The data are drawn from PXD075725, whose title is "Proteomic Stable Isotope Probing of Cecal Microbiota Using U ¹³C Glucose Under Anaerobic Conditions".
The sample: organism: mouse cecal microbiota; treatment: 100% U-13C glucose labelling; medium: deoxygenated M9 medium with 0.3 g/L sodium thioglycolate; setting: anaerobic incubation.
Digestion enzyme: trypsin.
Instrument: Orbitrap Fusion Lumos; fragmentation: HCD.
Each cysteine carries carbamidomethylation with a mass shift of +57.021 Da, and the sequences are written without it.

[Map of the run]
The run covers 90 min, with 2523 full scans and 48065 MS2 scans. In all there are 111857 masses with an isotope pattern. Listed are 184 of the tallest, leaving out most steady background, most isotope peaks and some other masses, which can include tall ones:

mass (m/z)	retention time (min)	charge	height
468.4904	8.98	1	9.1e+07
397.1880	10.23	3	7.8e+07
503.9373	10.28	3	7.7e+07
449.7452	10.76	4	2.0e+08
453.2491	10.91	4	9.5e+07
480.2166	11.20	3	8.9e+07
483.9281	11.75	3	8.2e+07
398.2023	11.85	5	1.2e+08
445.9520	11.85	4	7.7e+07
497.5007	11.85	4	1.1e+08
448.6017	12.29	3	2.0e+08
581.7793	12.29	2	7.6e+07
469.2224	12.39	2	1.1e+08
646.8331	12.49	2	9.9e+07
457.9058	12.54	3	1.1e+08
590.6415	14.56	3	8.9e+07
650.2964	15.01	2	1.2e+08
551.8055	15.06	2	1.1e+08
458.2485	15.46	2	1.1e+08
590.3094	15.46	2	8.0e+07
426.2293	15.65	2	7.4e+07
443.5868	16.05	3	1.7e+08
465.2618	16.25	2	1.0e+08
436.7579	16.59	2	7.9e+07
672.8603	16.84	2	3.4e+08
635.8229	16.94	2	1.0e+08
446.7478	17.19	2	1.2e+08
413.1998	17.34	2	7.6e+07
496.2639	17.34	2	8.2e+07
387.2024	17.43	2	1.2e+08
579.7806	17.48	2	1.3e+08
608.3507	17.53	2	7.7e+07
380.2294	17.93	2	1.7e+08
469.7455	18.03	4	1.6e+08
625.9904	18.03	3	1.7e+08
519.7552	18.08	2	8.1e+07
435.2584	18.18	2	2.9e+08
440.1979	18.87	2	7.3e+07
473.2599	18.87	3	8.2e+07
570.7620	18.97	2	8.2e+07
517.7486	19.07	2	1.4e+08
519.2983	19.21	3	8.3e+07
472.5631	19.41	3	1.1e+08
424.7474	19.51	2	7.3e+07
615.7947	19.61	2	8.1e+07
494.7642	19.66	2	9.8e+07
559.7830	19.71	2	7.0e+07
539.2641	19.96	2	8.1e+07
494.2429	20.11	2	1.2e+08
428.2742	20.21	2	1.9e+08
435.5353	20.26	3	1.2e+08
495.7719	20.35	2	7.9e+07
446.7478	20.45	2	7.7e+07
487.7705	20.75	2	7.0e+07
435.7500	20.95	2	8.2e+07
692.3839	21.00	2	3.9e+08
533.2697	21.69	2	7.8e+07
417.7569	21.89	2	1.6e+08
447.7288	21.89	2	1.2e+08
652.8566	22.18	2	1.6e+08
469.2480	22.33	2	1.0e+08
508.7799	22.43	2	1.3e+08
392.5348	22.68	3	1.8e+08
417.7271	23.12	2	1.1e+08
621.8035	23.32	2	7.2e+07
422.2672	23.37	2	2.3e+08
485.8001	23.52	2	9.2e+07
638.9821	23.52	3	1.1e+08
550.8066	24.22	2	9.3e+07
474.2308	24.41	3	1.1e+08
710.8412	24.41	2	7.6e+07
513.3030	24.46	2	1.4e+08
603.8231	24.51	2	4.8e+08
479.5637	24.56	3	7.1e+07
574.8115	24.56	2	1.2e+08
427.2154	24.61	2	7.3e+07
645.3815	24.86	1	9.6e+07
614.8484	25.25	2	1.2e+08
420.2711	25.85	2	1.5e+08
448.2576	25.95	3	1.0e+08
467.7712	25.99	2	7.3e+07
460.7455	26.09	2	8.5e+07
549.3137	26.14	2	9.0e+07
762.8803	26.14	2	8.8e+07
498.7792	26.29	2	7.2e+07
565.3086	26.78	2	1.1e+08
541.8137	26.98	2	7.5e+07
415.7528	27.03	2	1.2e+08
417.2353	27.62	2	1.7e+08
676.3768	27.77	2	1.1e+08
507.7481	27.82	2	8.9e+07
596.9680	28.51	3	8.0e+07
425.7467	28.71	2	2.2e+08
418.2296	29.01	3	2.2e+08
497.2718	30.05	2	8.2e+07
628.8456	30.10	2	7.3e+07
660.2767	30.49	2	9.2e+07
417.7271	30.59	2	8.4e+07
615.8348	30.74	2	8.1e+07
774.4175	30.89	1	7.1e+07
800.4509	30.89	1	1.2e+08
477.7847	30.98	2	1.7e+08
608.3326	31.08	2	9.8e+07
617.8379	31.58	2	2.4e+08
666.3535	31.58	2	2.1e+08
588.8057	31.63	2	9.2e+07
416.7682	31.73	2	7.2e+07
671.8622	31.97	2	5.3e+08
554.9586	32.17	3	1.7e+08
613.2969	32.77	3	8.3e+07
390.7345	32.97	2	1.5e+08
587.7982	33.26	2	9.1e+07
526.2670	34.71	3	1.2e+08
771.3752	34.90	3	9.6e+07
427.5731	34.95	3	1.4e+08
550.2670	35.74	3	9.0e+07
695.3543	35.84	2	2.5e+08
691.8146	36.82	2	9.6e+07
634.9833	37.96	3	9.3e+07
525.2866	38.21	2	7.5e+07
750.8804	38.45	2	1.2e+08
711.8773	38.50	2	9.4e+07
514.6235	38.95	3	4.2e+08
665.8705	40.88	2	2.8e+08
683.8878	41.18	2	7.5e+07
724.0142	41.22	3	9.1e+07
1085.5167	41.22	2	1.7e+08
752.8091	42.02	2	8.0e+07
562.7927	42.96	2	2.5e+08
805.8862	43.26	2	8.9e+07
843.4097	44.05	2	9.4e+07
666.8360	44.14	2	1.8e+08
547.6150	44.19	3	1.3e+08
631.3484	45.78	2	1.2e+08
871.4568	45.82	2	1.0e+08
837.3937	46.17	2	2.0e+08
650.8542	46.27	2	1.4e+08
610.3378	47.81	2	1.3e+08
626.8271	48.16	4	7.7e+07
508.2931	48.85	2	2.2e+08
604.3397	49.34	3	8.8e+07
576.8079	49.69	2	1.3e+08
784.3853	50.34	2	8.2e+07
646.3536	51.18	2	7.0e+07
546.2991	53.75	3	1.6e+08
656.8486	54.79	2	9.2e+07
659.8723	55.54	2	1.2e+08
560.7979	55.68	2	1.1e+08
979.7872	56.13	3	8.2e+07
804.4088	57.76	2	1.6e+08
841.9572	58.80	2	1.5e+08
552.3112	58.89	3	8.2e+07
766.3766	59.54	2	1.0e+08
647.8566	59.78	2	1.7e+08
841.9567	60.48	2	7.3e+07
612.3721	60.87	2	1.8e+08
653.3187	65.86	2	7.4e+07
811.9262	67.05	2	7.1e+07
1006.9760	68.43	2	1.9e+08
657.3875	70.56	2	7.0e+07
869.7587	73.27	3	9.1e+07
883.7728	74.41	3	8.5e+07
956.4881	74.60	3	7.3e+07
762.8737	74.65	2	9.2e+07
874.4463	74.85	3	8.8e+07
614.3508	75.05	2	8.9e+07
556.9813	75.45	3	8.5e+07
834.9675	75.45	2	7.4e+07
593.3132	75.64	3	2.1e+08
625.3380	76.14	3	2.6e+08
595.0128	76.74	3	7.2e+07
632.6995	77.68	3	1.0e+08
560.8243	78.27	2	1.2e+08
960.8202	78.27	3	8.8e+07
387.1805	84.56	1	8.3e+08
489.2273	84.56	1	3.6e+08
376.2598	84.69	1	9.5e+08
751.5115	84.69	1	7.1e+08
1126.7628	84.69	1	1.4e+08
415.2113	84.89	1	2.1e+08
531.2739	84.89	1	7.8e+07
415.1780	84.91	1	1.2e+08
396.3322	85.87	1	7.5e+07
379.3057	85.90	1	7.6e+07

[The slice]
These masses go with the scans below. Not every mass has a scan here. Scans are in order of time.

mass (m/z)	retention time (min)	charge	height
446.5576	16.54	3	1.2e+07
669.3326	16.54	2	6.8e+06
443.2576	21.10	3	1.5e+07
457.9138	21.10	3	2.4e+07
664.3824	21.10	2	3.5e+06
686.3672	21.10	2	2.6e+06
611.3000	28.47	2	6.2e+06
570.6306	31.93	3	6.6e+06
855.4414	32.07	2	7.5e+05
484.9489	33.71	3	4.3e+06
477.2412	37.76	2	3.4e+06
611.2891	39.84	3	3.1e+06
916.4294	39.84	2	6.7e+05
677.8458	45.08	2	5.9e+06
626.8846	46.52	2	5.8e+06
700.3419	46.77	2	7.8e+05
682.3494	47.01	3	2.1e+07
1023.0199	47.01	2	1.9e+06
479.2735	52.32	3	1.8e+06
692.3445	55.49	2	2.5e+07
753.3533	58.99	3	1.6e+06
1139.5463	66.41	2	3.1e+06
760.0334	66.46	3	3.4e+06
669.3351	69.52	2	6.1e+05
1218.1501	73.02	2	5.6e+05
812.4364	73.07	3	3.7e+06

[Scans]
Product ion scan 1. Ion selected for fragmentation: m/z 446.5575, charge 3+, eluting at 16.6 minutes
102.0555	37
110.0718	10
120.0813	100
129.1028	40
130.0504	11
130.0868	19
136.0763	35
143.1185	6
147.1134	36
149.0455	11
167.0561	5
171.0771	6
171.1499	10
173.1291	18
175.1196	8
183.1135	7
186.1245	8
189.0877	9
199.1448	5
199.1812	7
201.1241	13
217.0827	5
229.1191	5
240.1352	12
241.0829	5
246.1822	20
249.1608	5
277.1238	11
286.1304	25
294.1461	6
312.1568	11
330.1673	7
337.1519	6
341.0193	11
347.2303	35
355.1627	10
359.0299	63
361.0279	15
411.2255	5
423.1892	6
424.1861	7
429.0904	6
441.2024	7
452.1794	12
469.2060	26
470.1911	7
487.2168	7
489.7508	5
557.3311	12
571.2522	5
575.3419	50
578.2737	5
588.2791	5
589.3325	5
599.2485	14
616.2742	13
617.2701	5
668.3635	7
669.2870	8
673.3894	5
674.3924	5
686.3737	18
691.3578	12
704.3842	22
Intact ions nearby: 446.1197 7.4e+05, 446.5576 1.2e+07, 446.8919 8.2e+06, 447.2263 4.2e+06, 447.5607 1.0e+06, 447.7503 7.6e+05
Match: EKDNFEEVTVK
Confidence: almost certain, 99%
Fragment matches:
ion	m/z
Imm-F	120.0813
y5	575.3419
y1-H2O	129.1028
a1	102.0555
y1	147.1134
y3	347.2303
b4-H2O	469.2060
y6	704.3842
y2	246.1822
y1-NH3	130.0868
y6-H2O	686.3737
internal-VT-CO	173.1291
b5-H2O	616.2742
internal-VT	201.1241
b2-H2O	240.1352
y5-H2O	557.3311
internal-EVT-H2O	312.1568
b3-H2O	355.1627
internal-VT-H2O	183.1135
internal-EVT	330.1673
b4	487.2168
b4-NH3	470.1911
internal-EV	229.1191

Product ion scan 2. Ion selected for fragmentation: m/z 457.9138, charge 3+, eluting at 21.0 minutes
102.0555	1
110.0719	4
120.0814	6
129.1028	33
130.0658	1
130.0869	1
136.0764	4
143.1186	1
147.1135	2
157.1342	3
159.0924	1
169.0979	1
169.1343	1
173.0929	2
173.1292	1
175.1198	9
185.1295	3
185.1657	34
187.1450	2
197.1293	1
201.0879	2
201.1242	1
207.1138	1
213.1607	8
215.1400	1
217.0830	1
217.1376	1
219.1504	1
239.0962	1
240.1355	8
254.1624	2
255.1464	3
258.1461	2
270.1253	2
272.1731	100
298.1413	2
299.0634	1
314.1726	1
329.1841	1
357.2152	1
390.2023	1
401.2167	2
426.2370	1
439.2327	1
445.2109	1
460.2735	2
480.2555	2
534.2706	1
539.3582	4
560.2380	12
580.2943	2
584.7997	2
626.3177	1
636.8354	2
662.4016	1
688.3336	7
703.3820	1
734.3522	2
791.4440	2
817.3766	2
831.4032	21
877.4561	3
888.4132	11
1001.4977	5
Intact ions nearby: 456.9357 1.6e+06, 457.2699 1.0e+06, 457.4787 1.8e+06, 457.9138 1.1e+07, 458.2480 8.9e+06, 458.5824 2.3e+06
Match: VLAEKPAEFDPR
Confidence: almost certain, 99%
Fragment matches:
ion	m/z
y2	272.1731
a2	185.1657
y7	831.4032
internal-PAEFD	560.2380
y1	175.1198
internal-EK-H2O	240.1355
b2	213.1607
Imm-F	120.0814
internal-LA-CO	157.1342
y2-NH3	255.1464
internal-LA	185.1295
y10++	580.2943
internal-PAE	298.1413
internal-AE-CO	173.0929
internal-AE	201.0879
y8++	480.2555
y6	734.3522
internal-EK	258.1461
y11++	636.8354
y2-H2O	254.1624
internal-PA	169.0979
internal-LAE	314.1726
internal-AEKP	426.2370
internal-AEK	329.1841
Imm-E	102.0555
internal-PAEF	445.2109
y4	534.2706

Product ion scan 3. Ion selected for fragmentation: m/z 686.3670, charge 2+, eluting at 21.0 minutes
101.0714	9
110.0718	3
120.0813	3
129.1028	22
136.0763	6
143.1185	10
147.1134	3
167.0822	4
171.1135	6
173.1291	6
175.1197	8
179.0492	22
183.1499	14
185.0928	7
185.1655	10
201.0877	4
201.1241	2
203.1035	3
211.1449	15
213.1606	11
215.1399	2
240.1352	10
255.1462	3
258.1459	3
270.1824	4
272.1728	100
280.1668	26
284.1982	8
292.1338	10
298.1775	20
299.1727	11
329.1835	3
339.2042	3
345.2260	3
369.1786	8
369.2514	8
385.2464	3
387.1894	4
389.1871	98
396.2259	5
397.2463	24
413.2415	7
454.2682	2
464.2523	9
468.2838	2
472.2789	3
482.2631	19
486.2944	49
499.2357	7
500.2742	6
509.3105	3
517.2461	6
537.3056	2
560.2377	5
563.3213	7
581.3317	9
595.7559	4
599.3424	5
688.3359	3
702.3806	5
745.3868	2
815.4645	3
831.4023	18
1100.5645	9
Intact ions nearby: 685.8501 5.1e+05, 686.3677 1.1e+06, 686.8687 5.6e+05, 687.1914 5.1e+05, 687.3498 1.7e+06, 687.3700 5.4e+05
Same neutral mass as scan 2, in a different charge state and at about the same time. Shared peaks include that scan's b2, y1, y2 and y7.
Match: VLAEKPAEFDPR
Confidence: almost certain, 99%
Fragment matches:
ion	m/z
y2	272.1728
y7	831.4023
b2	213.1606
a2	185.1655
b10	1100.5645
b3	284.1982
y1	175.1197
b4	413.2415
y4-NH3	517.2461
internal-PAEFD	560.2377
a4	385.2464
y2-NH3	255.1462
Imm-F	120.0813
internal-AEK	329.1835

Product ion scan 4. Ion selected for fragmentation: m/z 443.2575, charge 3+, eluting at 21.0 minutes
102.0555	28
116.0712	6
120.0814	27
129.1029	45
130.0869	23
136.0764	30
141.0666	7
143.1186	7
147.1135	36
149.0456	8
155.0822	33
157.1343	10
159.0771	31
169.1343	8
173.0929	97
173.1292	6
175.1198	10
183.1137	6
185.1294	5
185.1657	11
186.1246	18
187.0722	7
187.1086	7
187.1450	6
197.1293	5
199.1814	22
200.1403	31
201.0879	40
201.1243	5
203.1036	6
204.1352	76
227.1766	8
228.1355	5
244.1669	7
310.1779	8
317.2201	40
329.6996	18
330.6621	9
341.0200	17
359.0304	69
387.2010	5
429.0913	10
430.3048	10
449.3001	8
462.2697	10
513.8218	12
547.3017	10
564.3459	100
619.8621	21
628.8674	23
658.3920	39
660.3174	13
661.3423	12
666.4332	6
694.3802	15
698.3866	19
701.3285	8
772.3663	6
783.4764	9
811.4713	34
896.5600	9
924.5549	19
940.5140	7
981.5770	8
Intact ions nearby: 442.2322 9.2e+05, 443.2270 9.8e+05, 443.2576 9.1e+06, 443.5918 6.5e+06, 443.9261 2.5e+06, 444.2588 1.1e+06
Match: AETERPTLIIGK
Confidence: almost certain, 99%
Fragment matches:
ion	m/z
y10++	564.3459
a2	173.0929
y2	204.1352
y1-H2O	129.1029
b2	201.0879
y3	317.2201
y1	147.1135
Imm-E	102.0555
y11++	628.8674
y1-NH3	130.0869
y11-H2O++	619.8621
y2-H2O	186.1246
y9++	513.8218
y4	430.3048
y8++	449.3001
y2-NH3	187.1086
internal-TER	387.2010

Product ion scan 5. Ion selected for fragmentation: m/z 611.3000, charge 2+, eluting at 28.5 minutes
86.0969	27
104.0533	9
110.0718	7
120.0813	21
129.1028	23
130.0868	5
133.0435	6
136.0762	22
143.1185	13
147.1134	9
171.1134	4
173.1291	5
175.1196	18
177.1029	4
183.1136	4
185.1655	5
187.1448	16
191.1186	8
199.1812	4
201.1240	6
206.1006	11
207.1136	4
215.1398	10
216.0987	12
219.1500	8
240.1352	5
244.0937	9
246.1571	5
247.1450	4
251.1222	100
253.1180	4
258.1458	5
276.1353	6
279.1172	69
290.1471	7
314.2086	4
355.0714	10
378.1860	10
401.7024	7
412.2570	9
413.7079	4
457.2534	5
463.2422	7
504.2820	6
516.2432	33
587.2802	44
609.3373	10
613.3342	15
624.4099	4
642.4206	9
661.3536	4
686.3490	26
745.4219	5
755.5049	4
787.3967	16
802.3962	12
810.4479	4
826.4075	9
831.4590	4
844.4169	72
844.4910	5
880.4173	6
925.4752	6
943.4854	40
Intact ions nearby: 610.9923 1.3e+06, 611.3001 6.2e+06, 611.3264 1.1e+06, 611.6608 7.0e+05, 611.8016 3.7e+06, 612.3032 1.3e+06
Match: MFVGTVAPEDR
Confidence: almost certain, 99%
Fragment matches:
ion	m/z
a2	251.1222
y8	844.4169
b2	279.1172
y5	587.2802
y9	943.4854
y4	516.2432
y6	686.3490
Imm-F	120.0813
y1	175.1196
y7	787.3967
internal-VA-CO	143.1185
b3	378.1860
Imm-M	104.0533
y8-H2O	826.4075
internal-FV-CO	219.1500
y2	290.1471
y9-H2O++	463.2422
y9-H2O	925.4752
internal-TV	201.1240
internal-VGT-H2O	240.1352
internal-VGT	258.1458
internal-TV-CO	173.1291
internal-TV-H2O	183.1136
y8-H2O++	413.7079
internal-FV	247.1450
internal-VA	171.1134

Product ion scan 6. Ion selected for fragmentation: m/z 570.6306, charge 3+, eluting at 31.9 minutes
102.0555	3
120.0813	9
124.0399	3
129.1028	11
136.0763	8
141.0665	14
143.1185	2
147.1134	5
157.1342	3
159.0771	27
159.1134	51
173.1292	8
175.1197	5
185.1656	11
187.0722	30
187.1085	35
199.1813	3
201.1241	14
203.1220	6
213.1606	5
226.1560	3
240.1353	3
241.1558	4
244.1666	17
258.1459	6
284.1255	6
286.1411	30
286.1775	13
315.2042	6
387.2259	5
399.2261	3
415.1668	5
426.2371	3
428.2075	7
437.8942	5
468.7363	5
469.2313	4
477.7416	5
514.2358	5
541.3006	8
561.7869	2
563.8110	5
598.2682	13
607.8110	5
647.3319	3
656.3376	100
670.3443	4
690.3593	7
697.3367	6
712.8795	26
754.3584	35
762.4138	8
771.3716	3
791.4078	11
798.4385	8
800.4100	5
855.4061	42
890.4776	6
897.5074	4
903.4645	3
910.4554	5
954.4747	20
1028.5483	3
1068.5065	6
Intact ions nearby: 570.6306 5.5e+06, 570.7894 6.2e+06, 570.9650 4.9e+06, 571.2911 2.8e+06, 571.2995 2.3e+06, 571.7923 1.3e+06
Match: GEVLPGEMVKEPEAPK
Confidence: almost certain, 99%
Fragment matches:
ion	m/z
y12++	656.3376
b2	187.0722
b3	286.1411
a2	159.0771
y13++	712.8795
y2	244.1666
internal-VL-CO	185.1656
y1-H2O	129.1028
y14++	762.4138
y5	541.3006
y7	798.4385
internal-PGE	284.1255
a3	258.1459
y3	315.2042
internal-PGEM	415.1668
y11++	607.8110
y1	147.1134
internal-PGEMV	514.2358
internal-VL	213.1606
y6	670.3443
y8	897.5074
y9	1028.5483
y12-H2O++	647.3319
b4	399.2261
y2-H2O	226.1560
y4-H2O	426.2371
Imm-E	102.0555
Looks chimeric with: SVVTGVEM(+15.99)FR [z=2] - y1 175.1197, b2 187.1085, b3 286.1775, b4 387.2259, y4 598.2682, y5 697.3367, y6 754.3584, y7 855.4061, y8 954.4747

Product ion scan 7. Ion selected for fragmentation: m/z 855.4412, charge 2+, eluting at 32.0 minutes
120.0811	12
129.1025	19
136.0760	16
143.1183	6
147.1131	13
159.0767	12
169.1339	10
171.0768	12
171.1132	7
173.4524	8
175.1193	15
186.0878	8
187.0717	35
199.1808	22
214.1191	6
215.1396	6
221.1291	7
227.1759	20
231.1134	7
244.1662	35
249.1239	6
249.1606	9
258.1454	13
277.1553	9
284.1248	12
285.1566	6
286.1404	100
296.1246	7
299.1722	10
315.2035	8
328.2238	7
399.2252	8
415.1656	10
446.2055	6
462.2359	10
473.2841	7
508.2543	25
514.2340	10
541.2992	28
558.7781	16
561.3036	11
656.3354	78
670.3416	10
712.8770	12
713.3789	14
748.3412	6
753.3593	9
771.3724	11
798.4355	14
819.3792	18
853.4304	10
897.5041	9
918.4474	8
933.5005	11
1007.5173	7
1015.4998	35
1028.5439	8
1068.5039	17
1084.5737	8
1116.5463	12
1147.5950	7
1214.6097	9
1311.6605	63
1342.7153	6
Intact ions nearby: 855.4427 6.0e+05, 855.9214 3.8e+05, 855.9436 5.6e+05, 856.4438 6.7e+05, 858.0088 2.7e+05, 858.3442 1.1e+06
The same neutral mass as scan 6, in a different charge state and at about the same time. The peaks in common include scan 6's y3, y5, y6, y7, y8, y9, y12++ and y13++.
Match: GEVLPGEMVKEPEAPK
Confidence: almost certain, 99%
Fragment matches:
ion	m/z
b3	286.1404
y12++	656.3354
y12	1311.6605
b2	187.0717
y2	244.1662
y5	541.2992
y1-H2O	129.1025
y7	798.4355
y13++ isotope	713.3789
a3	258.1454
y1	147.1131
y13++	712.8770
a2	159.0767
internal-PGE	284.1248
internal-PGEMV	514.2340
internal-PGEM	415.1656
y6	670.3416
y8	897.5041
y11	1214.6097
y9	1028.5439
b4	399.2252
y3	315.2035

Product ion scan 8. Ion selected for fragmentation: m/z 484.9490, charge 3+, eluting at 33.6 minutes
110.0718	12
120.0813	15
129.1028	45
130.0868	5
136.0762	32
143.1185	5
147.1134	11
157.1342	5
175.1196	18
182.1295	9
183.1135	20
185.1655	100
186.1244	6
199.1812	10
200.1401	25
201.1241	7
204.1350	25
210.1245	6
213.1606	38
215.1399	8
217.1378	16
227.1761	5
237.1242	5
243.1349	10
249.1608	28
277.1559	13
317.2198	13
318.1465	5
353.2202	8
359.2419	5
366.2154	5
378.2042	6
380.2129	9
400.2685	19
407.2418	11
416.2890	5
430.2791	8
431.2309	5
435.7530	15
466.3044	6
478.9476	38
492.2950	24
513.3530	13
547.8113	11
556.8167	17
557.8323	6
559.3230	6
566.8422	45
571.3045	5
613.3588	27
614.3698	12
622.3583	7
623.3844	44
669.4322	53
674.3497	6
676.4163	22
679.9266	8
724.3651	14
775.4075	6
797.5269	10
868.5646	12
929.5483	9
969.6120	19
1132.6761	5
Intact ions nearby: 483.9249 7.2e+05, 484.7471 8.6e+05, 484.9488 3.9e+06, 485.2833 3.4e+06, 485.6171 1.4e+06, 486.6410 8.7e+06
Match: QVLELGHYLPKR
Confidence: almost certain, 99%
Fragment matches:
ion	m/z
prec-H2O+++	478.9476
Imm-Y	136.0762
y10++	613.3588
a2	200.1401
y8++	492.2950
y5	676.4163
y3	400.2685
y1	175.1196
y9++	556.8167
y7++	435.7530
y4	513.3530
Imm-H	110.0718
y9-H2O++	547.8113
y6++	407.2418
b7-H2O++	380.2129
b6-H2O	622.3583
b2-H2O	210.1245

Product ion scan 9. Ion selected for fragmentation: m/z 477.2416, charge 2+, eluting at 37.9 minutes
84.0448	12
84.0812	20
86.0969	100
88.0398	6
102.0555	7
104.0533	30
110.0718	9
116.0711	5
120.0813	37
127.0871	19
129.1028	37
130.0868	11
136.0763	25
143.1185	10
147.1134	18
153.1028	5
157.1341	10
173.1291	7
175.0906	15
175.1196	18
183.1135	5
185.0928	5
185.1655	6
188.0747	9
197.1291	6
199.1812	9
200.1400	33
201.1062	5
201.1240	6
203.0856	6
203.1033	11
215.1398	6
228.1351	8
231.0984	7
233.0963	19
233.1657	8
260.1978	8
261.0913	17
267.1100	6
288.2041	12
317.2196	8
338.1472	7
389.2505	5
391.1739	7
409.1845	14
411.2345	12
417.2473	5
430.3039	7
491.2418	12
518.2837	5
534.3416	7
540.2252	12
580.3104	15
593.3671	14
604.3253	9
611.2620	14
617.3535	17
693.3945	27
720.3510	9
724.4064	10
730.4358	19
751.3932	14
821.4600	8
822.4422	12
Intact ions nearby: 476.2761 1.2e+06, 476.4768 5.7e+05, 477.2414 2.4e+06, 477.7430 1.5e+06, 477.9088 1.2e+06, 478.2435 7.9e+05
Match: MELYELR
Confidence: highly likely, 95%
Fragment matches:
ion	m/z
Imm-L/I	86.0969
Imm-M	104.0533
y5	693.3945
Imm-Y	136.0763
a2	233.0963
y1	175.1196
b2	261.0913
y4	580.3104
Imm-E-H2O	84.0448
y2	288.2041
y6	822.4422
Imm-E	102.0555
y3	417.2473

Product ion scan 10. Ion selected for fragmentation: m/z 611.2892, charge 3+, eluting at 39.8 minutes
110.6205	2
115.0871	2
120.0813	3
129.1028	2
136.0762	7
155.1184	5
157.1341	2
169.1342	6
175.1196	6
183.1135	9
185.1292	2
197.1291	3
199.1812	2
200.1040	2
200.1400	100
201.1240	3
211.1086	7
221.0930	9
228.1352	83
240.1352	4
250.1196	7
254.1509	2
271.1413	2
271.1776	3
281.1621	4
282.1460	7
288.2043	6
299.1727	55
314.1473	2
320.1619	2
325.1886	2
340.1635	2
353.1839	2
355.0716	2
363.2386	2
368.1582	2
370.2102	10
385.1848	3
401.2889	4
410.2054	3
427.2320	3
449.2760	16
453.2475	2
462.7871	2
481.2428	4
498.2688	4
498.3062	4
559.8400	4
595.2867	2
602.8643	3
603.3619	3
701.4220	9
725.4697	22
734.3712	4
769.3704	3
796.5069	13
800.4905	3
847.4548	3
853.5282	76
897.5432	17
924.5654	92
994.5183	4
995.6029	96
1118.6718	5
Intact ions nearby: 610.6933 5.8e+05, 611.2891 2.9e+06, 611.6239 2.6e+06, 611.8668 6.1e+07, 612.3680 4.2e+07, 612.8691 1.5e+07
Match: NYQSDMVFLTDDQKK
Confidence: about even, 60%
Fragment matches:
ion	m/z
Imm-Y	136.0762
a2	250.1196
y8	994.5183
y6	734.3712
Imm-F	120.0813
y7	847.4548
y13-NH3++	769.3704
y1-H2O	129.1028

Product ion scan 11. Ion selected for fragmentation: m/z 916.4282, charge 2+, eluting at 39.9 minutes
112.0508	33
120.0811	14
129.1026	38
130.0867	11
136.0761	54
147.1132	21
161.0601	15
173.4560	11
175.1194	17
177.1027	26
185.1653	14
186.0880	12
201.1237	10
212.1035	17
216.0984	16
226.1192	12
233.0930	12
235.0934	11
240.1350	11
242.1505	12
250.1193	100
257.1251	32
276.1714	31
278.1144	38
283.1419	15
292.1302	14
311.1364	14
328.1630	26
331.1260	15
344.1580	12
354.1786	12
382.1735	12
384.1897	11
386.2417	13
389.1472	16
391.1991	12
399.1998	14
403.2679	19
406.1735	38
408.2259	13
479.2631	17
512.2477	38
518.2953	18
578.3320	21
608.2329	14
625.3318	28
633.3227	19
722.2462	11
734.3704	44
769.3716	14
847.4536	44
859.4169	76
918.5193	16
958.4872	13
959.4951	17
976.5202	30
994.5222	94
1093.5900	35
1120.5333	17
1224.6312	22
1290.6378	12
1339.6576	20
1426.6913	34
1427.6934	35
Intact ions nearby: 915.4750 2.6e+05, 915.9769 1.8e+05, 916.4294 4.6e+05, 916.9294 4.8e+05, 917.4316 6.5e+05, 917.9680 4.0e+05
Match: NYQSDMVFLTDDQKK
Confidence: almost certain, 99%
Fragment matches:
ion	m/z
a2	250.1193
y8	994.5222
y14++	859.4169
Imm-Y	136.0761
y6	734.3704
y7	847.4536
b2	278.1144
b3	406.1735
y1-H2O	129.1026
y12 isotope	1427.6934
y9	1093.5900
y12	1426.6913
y8-H2O	976.5202
y10	1224.6312
y1	147.1132
y11	1339.6576
y3	403.2679
y5	633.3227
y4	518.2953
internal-QS	216.0984
b3-NH3	389.1472
internal-QSD	331.1260
Imm-F	120.0811
y13-NH3++	769.3716
internal-YQ	292.1302
b5	608.2329
y3-NH3	386.2417
y1-NH3	130.0867
b6-NH3	722.2462

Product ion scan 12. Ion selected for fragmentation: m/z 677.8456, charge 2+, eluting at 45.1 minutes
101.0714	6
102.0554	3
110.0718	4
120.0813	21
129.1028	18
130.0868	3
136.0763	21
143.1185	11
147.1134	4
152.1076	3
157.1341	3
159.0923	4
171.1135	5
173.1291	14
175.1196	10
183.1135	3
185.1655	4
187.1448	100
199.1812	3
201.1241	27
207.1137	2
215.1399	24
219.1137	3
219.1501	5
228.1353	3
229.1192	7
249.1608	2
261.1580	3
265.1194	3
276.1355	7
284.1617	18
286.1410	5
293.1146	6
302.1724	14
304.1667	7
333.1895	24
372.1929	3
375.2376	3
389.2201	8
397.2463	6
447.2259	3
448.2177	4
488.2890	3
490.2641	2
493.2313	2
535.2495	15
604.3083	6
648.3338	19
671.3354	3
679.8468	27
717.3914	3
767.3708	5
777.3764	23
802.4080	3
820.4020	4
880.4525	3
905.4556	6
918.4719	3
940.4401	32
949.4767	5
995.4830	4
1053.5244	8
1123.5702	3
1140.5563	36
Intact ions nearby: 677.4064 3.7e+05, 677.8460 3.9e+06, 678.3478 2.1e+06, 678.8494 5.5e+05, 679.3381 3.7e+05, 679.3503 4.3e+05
Match: TISLYEISDGTR
Confidence: almost certain, 99%
Fragment matches:
ion	m/z
a2	187.1448
y10	1140.5563
y8	940.4401
internal-IS	201.1241
y3	333.1895
b2	215.1399
y7	777.3764
Imm-Y	136.0763
y6	648.3338
b3-H2O	284.1617
y5	535.2495
b3	302.1724
internal-IS-CO	173.1291
y1	175.1196
y9	1053.5244
internal-YE	293.1146
b4-H2O	397.2463
y4	448.2177
internal-IS-H2O	183.1135
internal-YE-CO	265.1194
Imm-E	102.0554
internal-SLYE	493.2313

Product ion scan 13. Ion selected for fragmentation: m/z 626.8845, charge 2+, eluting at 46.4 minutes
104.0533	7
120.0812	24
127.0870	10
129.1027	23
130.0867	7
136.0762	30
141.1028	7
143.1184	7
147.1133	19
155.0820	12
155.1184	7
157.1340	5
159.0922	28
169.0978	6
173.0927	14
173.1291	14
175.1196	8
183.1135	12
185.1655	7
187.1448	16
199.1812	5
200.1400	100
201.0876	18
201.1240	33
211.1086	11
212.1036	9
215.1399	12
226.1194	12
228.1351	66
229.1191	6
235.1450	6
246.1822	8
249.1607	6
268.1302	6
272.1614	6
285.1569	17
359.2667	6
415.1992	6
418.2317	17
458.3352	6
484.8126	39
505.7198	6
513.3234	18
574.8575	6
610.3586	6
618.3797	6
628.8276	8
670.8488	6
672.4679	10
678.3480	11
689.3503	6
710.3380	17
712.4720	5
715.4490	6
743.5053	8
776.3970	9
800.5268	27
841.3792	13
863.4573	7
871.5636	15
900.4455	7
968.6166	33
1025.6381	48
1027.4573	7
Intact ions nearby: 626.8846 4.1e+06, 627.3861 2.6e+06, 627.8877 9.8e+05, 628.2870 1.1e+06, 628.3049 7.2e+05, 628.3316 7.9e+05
Match: NLGPAGATLVIVK
Confidence: almost certain, 99%
Fragment matches:
ion	m/z
a2	200.1400
b2	228.1351
y11	1025.6381
y10++	484.8126
y10	968.6166
y8	800.5268
y1-H2O	129.1027
y1	147.1133
y11++	513.3234
b3	285.1569
internal-TL-CO	187.1448
y9	871.5636
internal-AT	173.0927
internal-GPA	226.1194
internal-GP	155.0820
internal-TL	215.1399
b2-NH3	211.1086
y6	672.4679
internal-GP-CO	127.0870
y2	246.1822
y7	743.5053
y1-NH3	130.0867
internal-PA-CO	141.1028
y3	359.2667
internal-PA	169.0978
b3-NH3	268.1302
prec-NH3++	618.3797
y4	458.3352

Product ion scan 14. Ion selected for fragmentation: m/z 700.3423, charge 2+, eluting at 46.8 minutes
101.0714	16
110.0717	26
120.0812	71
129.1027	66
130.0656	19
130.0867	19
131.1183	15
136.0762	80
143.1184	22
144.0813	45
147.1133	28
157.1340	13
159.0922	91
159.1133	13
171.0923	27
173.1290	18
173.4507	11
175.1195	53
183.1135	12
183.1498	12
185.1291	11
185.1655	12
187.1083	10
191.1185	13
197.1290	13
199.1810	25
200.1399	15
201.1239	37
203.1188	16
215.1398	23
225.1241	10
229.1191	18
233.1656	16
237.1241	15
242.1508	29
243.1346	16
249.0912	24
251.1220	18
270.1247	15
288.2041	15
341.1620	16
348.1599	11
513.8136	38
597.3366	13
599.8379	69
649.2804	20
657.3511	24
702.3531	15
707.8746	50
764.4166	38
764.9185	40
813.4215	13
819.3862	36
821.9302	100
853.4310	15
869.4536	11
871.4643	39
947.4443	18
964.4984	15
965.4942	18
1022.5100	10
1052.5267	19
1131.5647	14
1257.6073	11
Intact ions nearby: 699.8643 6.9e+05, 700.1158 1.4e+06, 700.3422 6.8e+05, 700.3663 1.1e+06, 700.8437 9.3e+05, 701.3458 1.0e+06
Match: M(+15.99)TVAQYLDSEVK
Confidence: highly likely, 90%
Fragment matches:
ion	m/z
Imm-Y	136.0762
y1-H2O	129.1027
y1	147.1133
b2	249.0912
y9	1052.5267
y1-NH3	130.0867
Imm-Q	101.0714
y7	853.4310
b3	348.1599

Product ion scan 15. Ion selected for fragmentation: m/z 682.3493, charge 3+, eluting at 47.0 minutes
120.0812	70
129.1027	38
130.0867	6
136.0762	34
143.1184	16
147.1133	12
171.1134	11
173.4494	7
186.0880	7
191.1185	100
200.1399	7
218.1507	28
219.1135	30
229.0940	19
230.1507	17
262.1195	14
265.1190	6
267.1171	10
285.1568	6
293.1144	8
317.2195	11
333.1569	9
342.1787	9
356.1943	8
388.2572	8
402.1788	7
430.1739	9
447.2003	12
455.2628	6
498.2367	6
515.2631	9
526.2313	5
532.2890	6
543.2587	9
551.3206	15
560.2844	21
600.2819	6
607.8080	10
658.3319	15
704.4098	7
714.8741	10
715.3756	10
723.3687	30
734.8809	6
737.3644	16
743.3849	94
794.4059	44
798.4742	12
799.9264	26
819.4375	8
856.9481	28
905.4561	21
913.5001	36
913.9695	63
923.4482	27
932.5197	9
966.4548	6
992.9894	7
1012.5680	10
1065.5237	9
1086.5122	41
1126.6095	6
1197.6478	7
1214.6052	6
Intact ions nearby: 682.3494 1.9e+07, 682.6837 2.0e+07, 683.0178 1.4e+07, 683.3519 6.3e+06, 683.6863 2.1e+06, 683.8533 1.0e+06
Match: AFNNLGLTKYEAGDYAVAK
Confidence: almost certain, 99%
Fragment matches:
ion	m/z
a2	191.1185
y14++	743.3849
Imm-F	120.0812
y17++	913.9695
y8	794.4059
y10	1086.5122
y1-H2O	129.1027
Imm-Y	136.0762
b2	219.1135
y7	723.3687
y2	218.1507
y16++	856.9481
y9	923.4482
y15++	799.9264
b5	560.2844
internal-NN	229.0940
internal-TK	230.1507
internal-LG-CO	143.1184
y5	551.3206
y12++	658.3319
internal-FN	262.1195
y1	147.1133
b4	447.2003
y3	317.2195
internal-LG	171.1134
y11++	607.8080
y13++ isotope	715.3756
y13++	714.8741
b3	333.1569
internal-NNL	342.1787
b5-NH3	543.2587
b4-NH3	430.1739
internal-YE	293.1144
y4	388.2572
y2-H2O	200.1399
internal-NLG	285.1568
a5	532.2890
y11	1214.6052
internal-YE-CO	265.1190
y1-NH3	130.0867
b6-NH3	600.2819

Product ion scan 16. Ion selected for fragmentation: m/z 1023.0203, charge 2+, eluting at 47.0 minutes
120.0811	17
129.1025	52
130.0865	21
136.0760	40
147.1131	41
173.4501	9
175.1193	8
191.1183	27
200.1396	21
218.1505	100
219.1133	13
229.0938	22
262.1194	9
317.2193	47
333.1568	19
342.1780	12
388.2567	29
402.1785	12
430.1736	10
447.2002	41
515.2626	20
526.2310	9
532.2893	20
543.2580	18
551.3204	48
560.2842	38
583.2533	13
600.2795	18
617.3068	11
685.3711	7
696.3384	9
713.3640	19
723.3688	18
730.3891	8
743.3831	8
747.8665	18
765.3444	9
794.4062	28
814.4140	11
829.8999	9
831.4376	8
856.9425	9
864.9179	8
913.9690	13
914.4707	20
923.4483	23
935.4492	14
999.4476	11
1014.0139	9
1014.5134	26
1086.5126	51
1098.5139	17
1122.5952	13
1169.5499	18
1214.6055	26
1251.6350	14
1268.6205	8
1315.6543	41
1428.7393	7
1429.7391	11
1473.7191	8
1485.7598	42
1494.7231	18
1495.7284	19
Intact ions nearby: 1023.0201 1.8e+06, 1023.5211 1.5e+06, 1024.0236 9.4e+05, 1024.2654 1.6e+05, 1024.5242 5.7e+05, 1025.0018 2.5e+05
The same neutral mass as scan 15, in a different charge state and at about the same time. Shared peaks include scan 15's y7, y8, y9, y10, y11, y14++, y16++ and y17++.
Match: AFNNLGLTKYEAGDYAVAK
Confidence: almost certain, 99%
Fragment matches:
ion	m/z
y2	218.1505
y1-H2O	129.1025
y10	1086.5126
y5	551.3204
y3	317.2193
y14	1485.7598
y1	147.1131
y12	1315.6543
b4	447.2002
Imm-Y	136.0760
b5	560.2842
y4	388.2567
y8	794.4062
a2	191.1183
prec-NH3++	1014.5134
y11	1214.6055
y9	923.4483
internal-NN	229.0938
y2-H2O	200.1396
y1-NH3	130.0865
a5	532.2893
y17++ isotope	914.4707
b3	333.1568
b14 isotope	1495.7284
b7-NH3	713.3640
b14++	747.8665
y7	723.3688
b6-NH3	600.2795
b14	1494.7231
b5-NH3	543.2580
Imm-F	120.0811
b11	1251.6350
b2	219.1133
y17++	913.9690
b10	1122.5952
internal-NNL	342.1780
b6	617.3068
b8-NH3	814.4140
y13 isotope	1429.7391
b4-NH3	430.1736
internal-FN	262.1194
y16++	856.9425
prec-H2O++	1014.0139
y14++	743.3831
b16++	864.9179
b7	730.3891
b8	831.4376
y13	1428.7393

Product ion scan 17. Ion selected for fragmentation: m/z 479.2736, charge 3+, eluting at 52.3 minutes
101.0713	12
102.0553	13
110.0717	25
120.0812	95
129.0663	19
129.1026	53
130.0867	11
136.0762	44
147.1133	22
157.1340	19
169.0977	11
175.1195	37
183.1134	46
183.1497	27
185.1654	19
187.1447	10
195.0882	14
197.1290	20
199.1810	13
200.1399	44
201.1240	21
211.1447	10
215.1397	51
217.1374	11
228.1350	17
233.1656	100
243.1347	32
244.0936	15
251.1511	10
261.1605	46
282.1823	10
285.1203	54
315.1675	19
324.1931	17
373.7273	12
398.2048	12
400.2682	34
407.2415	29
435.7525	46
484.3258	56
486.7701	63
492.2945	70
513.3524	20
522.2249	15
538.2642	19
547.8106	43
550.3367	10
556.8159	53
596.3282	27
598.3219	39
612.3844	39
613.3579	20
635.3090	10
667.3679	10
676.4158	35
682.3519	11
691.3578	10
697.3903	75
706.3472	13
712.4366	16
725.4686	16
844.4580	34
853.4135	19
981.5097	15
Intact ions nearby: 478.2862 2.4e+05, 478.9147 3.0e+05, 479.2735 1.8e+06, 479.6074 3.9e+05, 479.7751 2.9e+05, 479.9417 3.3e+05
Relative to scan 8, the neutral mass is about 17.03 Da lighter. Recurring here: scan 8's y3, y4, y5, y6++, y7++, y8++, y9++ and y10++.
Match: (-17.03)-QVLELGHYLPKR
Confidence: almost certain, 99%
Fragment matches:
ion	m/z
y8++	492.2945
y9++	556.8159
y7++	435.7525
a2	183.1134
Imm-Y	136.0762
y9-H2O++	547.8106
y1	175.1195
y5	676.4158
y3	400.2682
y6++	407.2415
Imm-H	110.0717
y10++	613.3579
y4	513.3524
b3	324.1931
Imm-E	102.0553
Imm-Q	101.0713

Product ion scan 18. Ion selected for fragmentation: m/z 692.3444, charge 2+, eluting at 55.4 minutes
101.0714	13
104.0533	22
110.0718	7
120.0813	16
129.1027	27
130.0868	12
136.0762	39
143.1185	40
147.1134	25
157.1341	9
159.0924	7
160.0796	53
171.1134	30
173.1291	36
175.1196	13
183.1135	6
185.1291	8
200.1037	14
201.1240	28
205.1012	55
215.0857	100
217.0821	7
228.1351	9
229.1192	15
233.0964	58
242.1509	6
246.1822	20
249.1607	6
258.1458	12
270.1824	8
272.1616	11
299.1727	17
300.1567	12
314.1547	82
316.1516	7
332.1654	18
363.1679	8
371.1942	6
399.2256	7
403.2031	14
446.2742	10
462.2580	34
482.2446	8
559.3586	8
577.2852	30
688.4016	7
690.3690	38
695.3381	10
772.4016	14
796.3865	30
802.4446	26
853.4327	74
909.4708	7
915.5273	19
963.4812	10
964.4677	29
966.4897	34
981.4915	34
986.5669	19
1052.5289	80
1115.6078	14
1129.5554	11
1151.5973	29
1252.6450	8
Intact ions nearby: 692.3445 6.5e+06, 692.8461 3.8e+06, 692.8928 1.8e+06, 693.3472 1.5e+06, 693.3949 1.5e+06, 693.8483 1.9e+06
Against scan 14, the neutral mass is about 16.00 Da lighter. Shared peaks include that scan's y1, y7 and y9. Moved by the same mass: scan 14's b2 to 233.0964, b3 to 332.1654.
Match: MTVAQYLDSEVK
Confidence: almost certain, 99%
Fragment matches:
ion	m/z
b2-H2O	215.0857
b3-H2O	314.1547
y9	1052.5289
y7	853.4327
b2	233.0964
a2	205.1012
internal-VA-CO	143.1185
Imm-Y	136.0762
y6	690.3690
internal-TV-CO	173.1291
y4	462.2580
y8	981.4915
internal-VA	171.1134
y5	577.2852
y10	1151.5973
y8-NH3	964.4677
internal-TV	201.1240
y1-H2O	129.1027
y1	147.1134
Imm-M	104.0533
y2	246.1822
b3	332.1654
internal-VAQ	299.1727
internal-LD	229.1192
b4	403.2031
internal-AQ	200.1037
Imm-Q	101.0714
y1-NH3	130.0868
internal-TVA	272.1616
y8-H2O	963.4812
y8-H2O++	482.2446
internal-AQY	363.1679
y11	1252.6450
internal-SE	217.0821
internal-LDS	316.1516
internal-TV-H2O	183.1135

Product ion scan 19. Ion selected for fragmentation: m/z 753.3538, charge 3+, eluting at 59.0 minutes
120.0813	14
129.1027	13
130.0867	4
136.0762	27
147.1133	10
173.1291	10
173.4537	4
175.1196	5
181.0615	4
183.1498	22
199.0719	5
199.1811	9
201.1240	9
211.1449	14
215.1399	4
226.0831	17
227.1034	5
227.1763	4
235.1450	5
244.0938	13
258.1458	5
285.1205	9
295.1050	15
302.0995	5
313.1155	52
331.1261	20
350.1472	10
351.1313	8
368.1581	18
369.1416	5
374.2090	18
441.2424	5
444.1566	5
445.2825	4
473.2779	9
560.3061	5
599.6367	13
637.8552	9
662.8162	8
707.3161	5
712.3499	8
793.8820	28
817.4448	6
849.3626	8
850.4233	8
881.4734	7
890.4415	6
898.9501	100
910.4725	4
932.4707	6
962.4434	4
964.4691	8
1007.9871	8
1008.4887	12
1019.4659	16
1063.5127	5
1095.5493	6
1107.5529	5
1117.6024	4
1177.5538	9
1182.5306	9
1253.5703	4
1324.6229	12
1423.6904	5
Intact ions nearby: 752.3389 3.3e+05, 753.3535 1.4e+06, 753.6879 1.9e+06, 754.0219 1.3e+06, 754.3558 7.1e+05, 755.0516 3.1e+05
Match: ENSMPIYVFNMDKEGNLEK
Confidence: almost certain, 99%
Fragment matches:
ion	m/z
y15++	898.9501
b3-H2O	313.1155
y13++	793.8820
Imm-Y	136.0762
internal-PI-CO	183.1498
b3	331.1261
internal-PIY	374.2090
b2-H2O	226.0831
internal-PI	211.1449
Imm-F	120.0813
b2	244.0938
y1-H2O	129.1027
y11	1324.6229
y17++ isotope	1008.4887
y1	147.1133
y10	1177.5538
internal-PIYV	473.2779
y16++	964.4691
y17++	1007.9871
y11++	662.8162
y12++	712.3499
y14++	850.4233
y15-NH3++	890.4415
y7	817.4448
y8	932.4707
b4-H2O	444.1566
y9	1063.5127
y2-H2O	258.1458
y5	560.3061
y12	1423.6904
y1-NH3	130.0867

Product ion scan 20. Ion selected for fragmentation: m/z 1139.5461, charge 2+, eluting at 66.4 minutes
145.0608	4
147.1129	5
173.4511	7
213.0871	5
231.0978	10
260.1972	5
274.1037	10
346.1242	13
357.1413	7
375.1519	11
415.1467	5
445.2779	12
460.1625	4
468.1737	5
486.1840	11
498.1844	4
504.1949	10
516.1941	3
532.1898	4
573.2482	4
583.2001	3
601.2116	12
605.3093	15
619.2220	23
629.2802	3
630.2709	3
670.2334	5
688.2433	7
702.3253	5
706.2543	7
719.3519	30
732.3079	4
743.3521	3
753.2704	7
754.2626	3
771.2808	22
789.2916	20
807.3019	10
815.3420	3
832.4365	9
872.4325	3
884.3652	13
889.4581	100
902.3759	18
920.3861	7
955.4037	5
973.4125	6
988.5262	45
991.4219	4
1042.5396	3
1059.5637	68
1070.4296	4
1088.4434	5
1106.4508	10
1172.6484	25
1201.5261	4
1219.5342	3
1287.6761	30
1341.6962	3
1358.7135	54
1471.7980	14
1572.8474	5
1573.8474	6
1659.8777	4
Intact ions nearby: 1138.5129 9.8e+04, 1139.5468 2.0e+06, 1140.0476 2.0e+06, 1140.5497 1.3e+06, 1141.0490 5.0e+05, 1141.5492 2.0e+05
Match: SGETEDSTIADIAVGLNCGQIK
Confidence: almost certain, 99%
Fragment matches:
ion	m/z
y8	889.4581
y10	1059.5637
y13	1358.7135
y9	988.5262
y12	1287.6761
y6	719.3519
y11	1172.6484
b6	619.2220
b8-H2O	789.2916
b9-H2O	902.3759
y5	605.3093
y14	1471.7980
internal-TED	346.1242
b6-H2O	601.2116
y4	445.2779
b5-H2O	486.1840
b4	375.1519
b8	807.3019
b3	274.1037
b5	504.1949
internal-ET	231.0978
b11	1106.4508
y7	832.4365
b4-H2O	357.1413
b7	706.2543
b9	920.3861
b7-H2O	688.2433
y15 isotope	1573.8474
b10-H2O	973.4125
y15	1572.8474
y6-NH3	702.3253
y2	260.1972
y1	147.1129
b11-H2O	1088.4434
internal-ET-H2O	213.0871
y16	1659.8777
b12-H2O	1201.5261
b10	991.4219
b2	145.0608
internal-NCGQ	460.1625
y8-NH3	872.4325
b12	1219.5342
y10-NH3	1042.5396
y13-NH3	1341.6962

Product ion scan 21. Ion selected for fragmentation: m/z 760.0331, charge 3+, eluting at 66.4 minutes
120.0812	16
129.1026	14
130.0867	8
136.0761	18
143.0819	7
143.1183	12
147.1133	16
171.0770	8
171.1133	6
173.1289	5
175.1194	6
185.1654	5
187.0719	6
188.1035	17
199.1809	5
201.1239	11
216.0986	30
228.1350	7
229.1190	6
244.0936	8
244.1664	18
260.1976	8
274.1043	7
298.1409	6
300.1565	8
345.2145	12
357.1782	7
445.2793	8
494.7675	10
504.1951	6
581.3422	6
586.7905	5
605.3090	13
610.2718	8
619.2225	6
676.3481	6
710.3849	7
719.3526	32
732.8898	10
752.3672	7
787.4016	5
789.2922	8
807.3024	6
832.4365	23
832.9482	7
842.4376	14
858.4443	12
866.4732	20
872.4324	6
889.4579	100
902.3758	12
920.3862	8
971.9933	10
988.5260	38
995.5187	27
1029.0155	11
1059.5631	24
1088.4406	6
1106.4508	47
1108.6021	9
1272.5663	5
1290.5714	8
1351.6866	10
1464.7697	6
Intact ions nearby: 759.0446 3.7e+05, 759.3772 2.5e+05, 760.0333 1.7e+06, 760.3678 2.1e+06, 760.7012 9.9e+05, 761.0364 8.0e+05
Same neutral mass as scan 20, at another charge and at about the same time. Recurring here: that scan's y2, y4, y5, y6, y7, y8, y9 and y10.
Match: SGETEDSTIADIAVGLNCGQIK
Confidence: almost certain, 99%
Fragment matches:
ion	m/z
y8	889.4579
b11	1106.4508
y9	988.5260
y6	719.3526
y10	1059.5631
y7	832.4365
y1	147.1133
y1-H2O	129.1026
y5	605.3090
b9-H2O	902.3758
internal-AV-CO	143.1183
internal-DI-CO	201.1239
y9++	494.7675
y2	260.1976
b9	920.3862
internal-IAD	300.1565
b13	1290.5714
y4	445.2793
b8-H2O	789.2922
y1-NH3	130.0867
internal-LN	228.1350
b3	274.1043
internal-AV	171.1133
b11-H2O	1088.4406
b6	619.2225
b8	807.3024
internal-GE	187.0719
internal-DI	229.1190
b5	504.1951
y8-NH3	872.4324
b13-H2O	1272.5663

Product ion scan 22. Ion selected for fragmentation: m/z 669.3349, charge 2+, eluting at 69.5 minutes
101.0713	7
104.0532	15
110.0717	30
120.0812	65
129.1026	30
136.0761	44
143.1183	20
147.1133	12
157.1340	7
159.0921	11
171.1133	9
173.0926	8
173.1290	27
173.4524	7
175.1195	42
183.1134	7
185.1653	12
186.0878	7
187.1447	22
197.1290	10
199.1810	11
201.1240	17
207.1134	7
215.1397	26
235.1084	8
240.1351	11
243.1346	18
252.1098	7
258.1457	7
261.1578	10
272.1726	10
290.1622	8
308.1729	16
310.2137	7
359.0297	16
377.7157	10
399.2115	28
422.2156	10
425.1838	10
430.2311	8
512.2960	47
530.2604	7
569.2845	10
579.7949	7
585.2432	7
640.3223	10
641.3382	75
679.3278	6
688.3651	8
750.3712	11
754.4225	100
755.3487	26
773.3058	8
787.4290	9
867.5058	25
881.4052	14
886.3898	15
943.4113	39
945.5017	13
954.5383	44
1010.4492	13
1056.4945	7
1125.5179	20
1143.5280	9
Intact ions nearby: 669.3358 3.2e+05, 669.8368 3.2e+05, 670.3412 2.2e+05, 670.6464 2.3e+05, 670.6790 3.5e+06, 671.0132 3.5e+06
Match: LTIEMAEIMMR
Confidence: almost certain, 99%
Fragment matches:
ion	m/z
b6-H2O	641.3382
y1	175.1195
b2	215.1397
a2	187.1447
Imm-M	104.0532
y7	881.4052
y8	1010.4492
y6	750.3712
b2-H2O	197.1290
b3-H2O	310.2137
y5	679.3278

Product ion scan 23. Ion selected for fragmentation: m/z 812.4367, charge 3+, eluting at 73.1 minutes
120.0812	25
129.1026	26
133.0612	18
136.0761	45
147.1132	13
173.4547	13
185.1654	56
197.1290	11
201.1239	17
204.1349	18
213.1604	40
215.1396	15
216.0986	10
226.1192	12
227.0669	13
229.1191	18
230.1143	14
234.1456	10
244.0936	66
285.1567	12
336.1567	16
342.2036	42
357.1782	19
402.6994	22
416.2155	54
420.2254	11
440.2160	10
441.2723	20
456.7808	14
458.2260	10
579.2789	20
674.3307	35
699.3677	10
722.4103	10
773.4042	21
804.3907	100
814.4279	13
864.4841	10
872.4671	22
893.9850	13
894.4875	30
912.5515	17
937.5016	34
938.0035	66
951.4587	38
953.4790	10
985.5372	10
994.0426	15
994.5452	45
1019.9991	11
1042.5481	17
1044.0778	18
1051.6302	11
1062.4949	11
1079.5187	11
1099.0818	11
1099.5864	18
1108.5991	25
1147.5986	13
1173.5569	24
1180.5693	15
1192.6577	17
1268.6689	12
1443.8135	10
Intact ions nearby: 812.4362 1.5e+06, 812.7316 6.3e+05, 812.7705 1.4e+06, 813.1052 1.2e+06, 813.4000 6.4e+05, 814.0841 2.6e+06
Match: IVAALLENNQTPEGIVVPECLR
Confidence: highly likely, 85%
Fragment matches:
ion	m/z
a2	185.1654
b2	213.1604
y5	674.3307
y7	872.4671
y6	773.4042
y11	1268.6689

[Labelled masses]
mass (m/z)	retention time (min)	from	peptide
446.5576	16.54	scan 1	EKDNFEEVTVK
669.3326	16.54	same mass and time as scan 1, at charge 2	EKDNFEEVTVK
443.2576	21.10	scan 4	AETERPTLIIGK
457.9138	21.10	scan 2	VLAEKPAEFDPR
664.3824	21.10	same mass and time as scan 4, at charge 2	AETERPTLIIGK
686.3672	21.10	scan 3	VLAEKPAEFDPR
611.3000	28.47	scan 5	MFVGTVAPEDR
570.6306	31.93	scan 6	GEVLPGEMVKEPEAPK
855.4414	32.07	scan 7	GEVLPGEMVKEPEAPK
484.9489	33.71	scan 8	QVLELGHYLPKR
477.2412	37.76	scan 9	MELYELR
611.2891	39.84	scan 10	NYQSDMVFLTDDQKK (uncertain)
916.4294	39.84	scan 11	NYQSDMVFLTDDQKK
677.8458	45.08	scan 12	TISLYEISDGTR
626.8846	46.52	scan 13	NLGPAGATLVIVK
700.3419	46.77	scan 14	M(+15.99)TVAQYLDSEVK
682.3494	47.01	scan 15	AFNNLGLTKYEAGDYAVAK
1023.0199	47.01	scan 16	AFNNLGLTKYEAGDYAVAK
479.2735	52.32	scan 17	(-17.03)-QVLELGHYLPKR
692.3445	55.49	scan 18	MTVAQYLDSEVK
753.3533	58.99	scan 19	ENSMPIYVFNMDKEGNLEK
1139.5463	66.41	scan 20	SGETEDSTIADIAVGLNCGQIK
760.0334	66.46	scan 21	SGETEDSTIADIAVGLNCGQIK
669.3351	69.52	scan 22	LTIEMAEIMMR
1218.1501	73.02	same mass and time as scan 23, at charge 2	IVAALLENNQTPEGIVVPECLR
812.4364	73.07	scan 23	IVAALLENNQTPEGIVVPECLR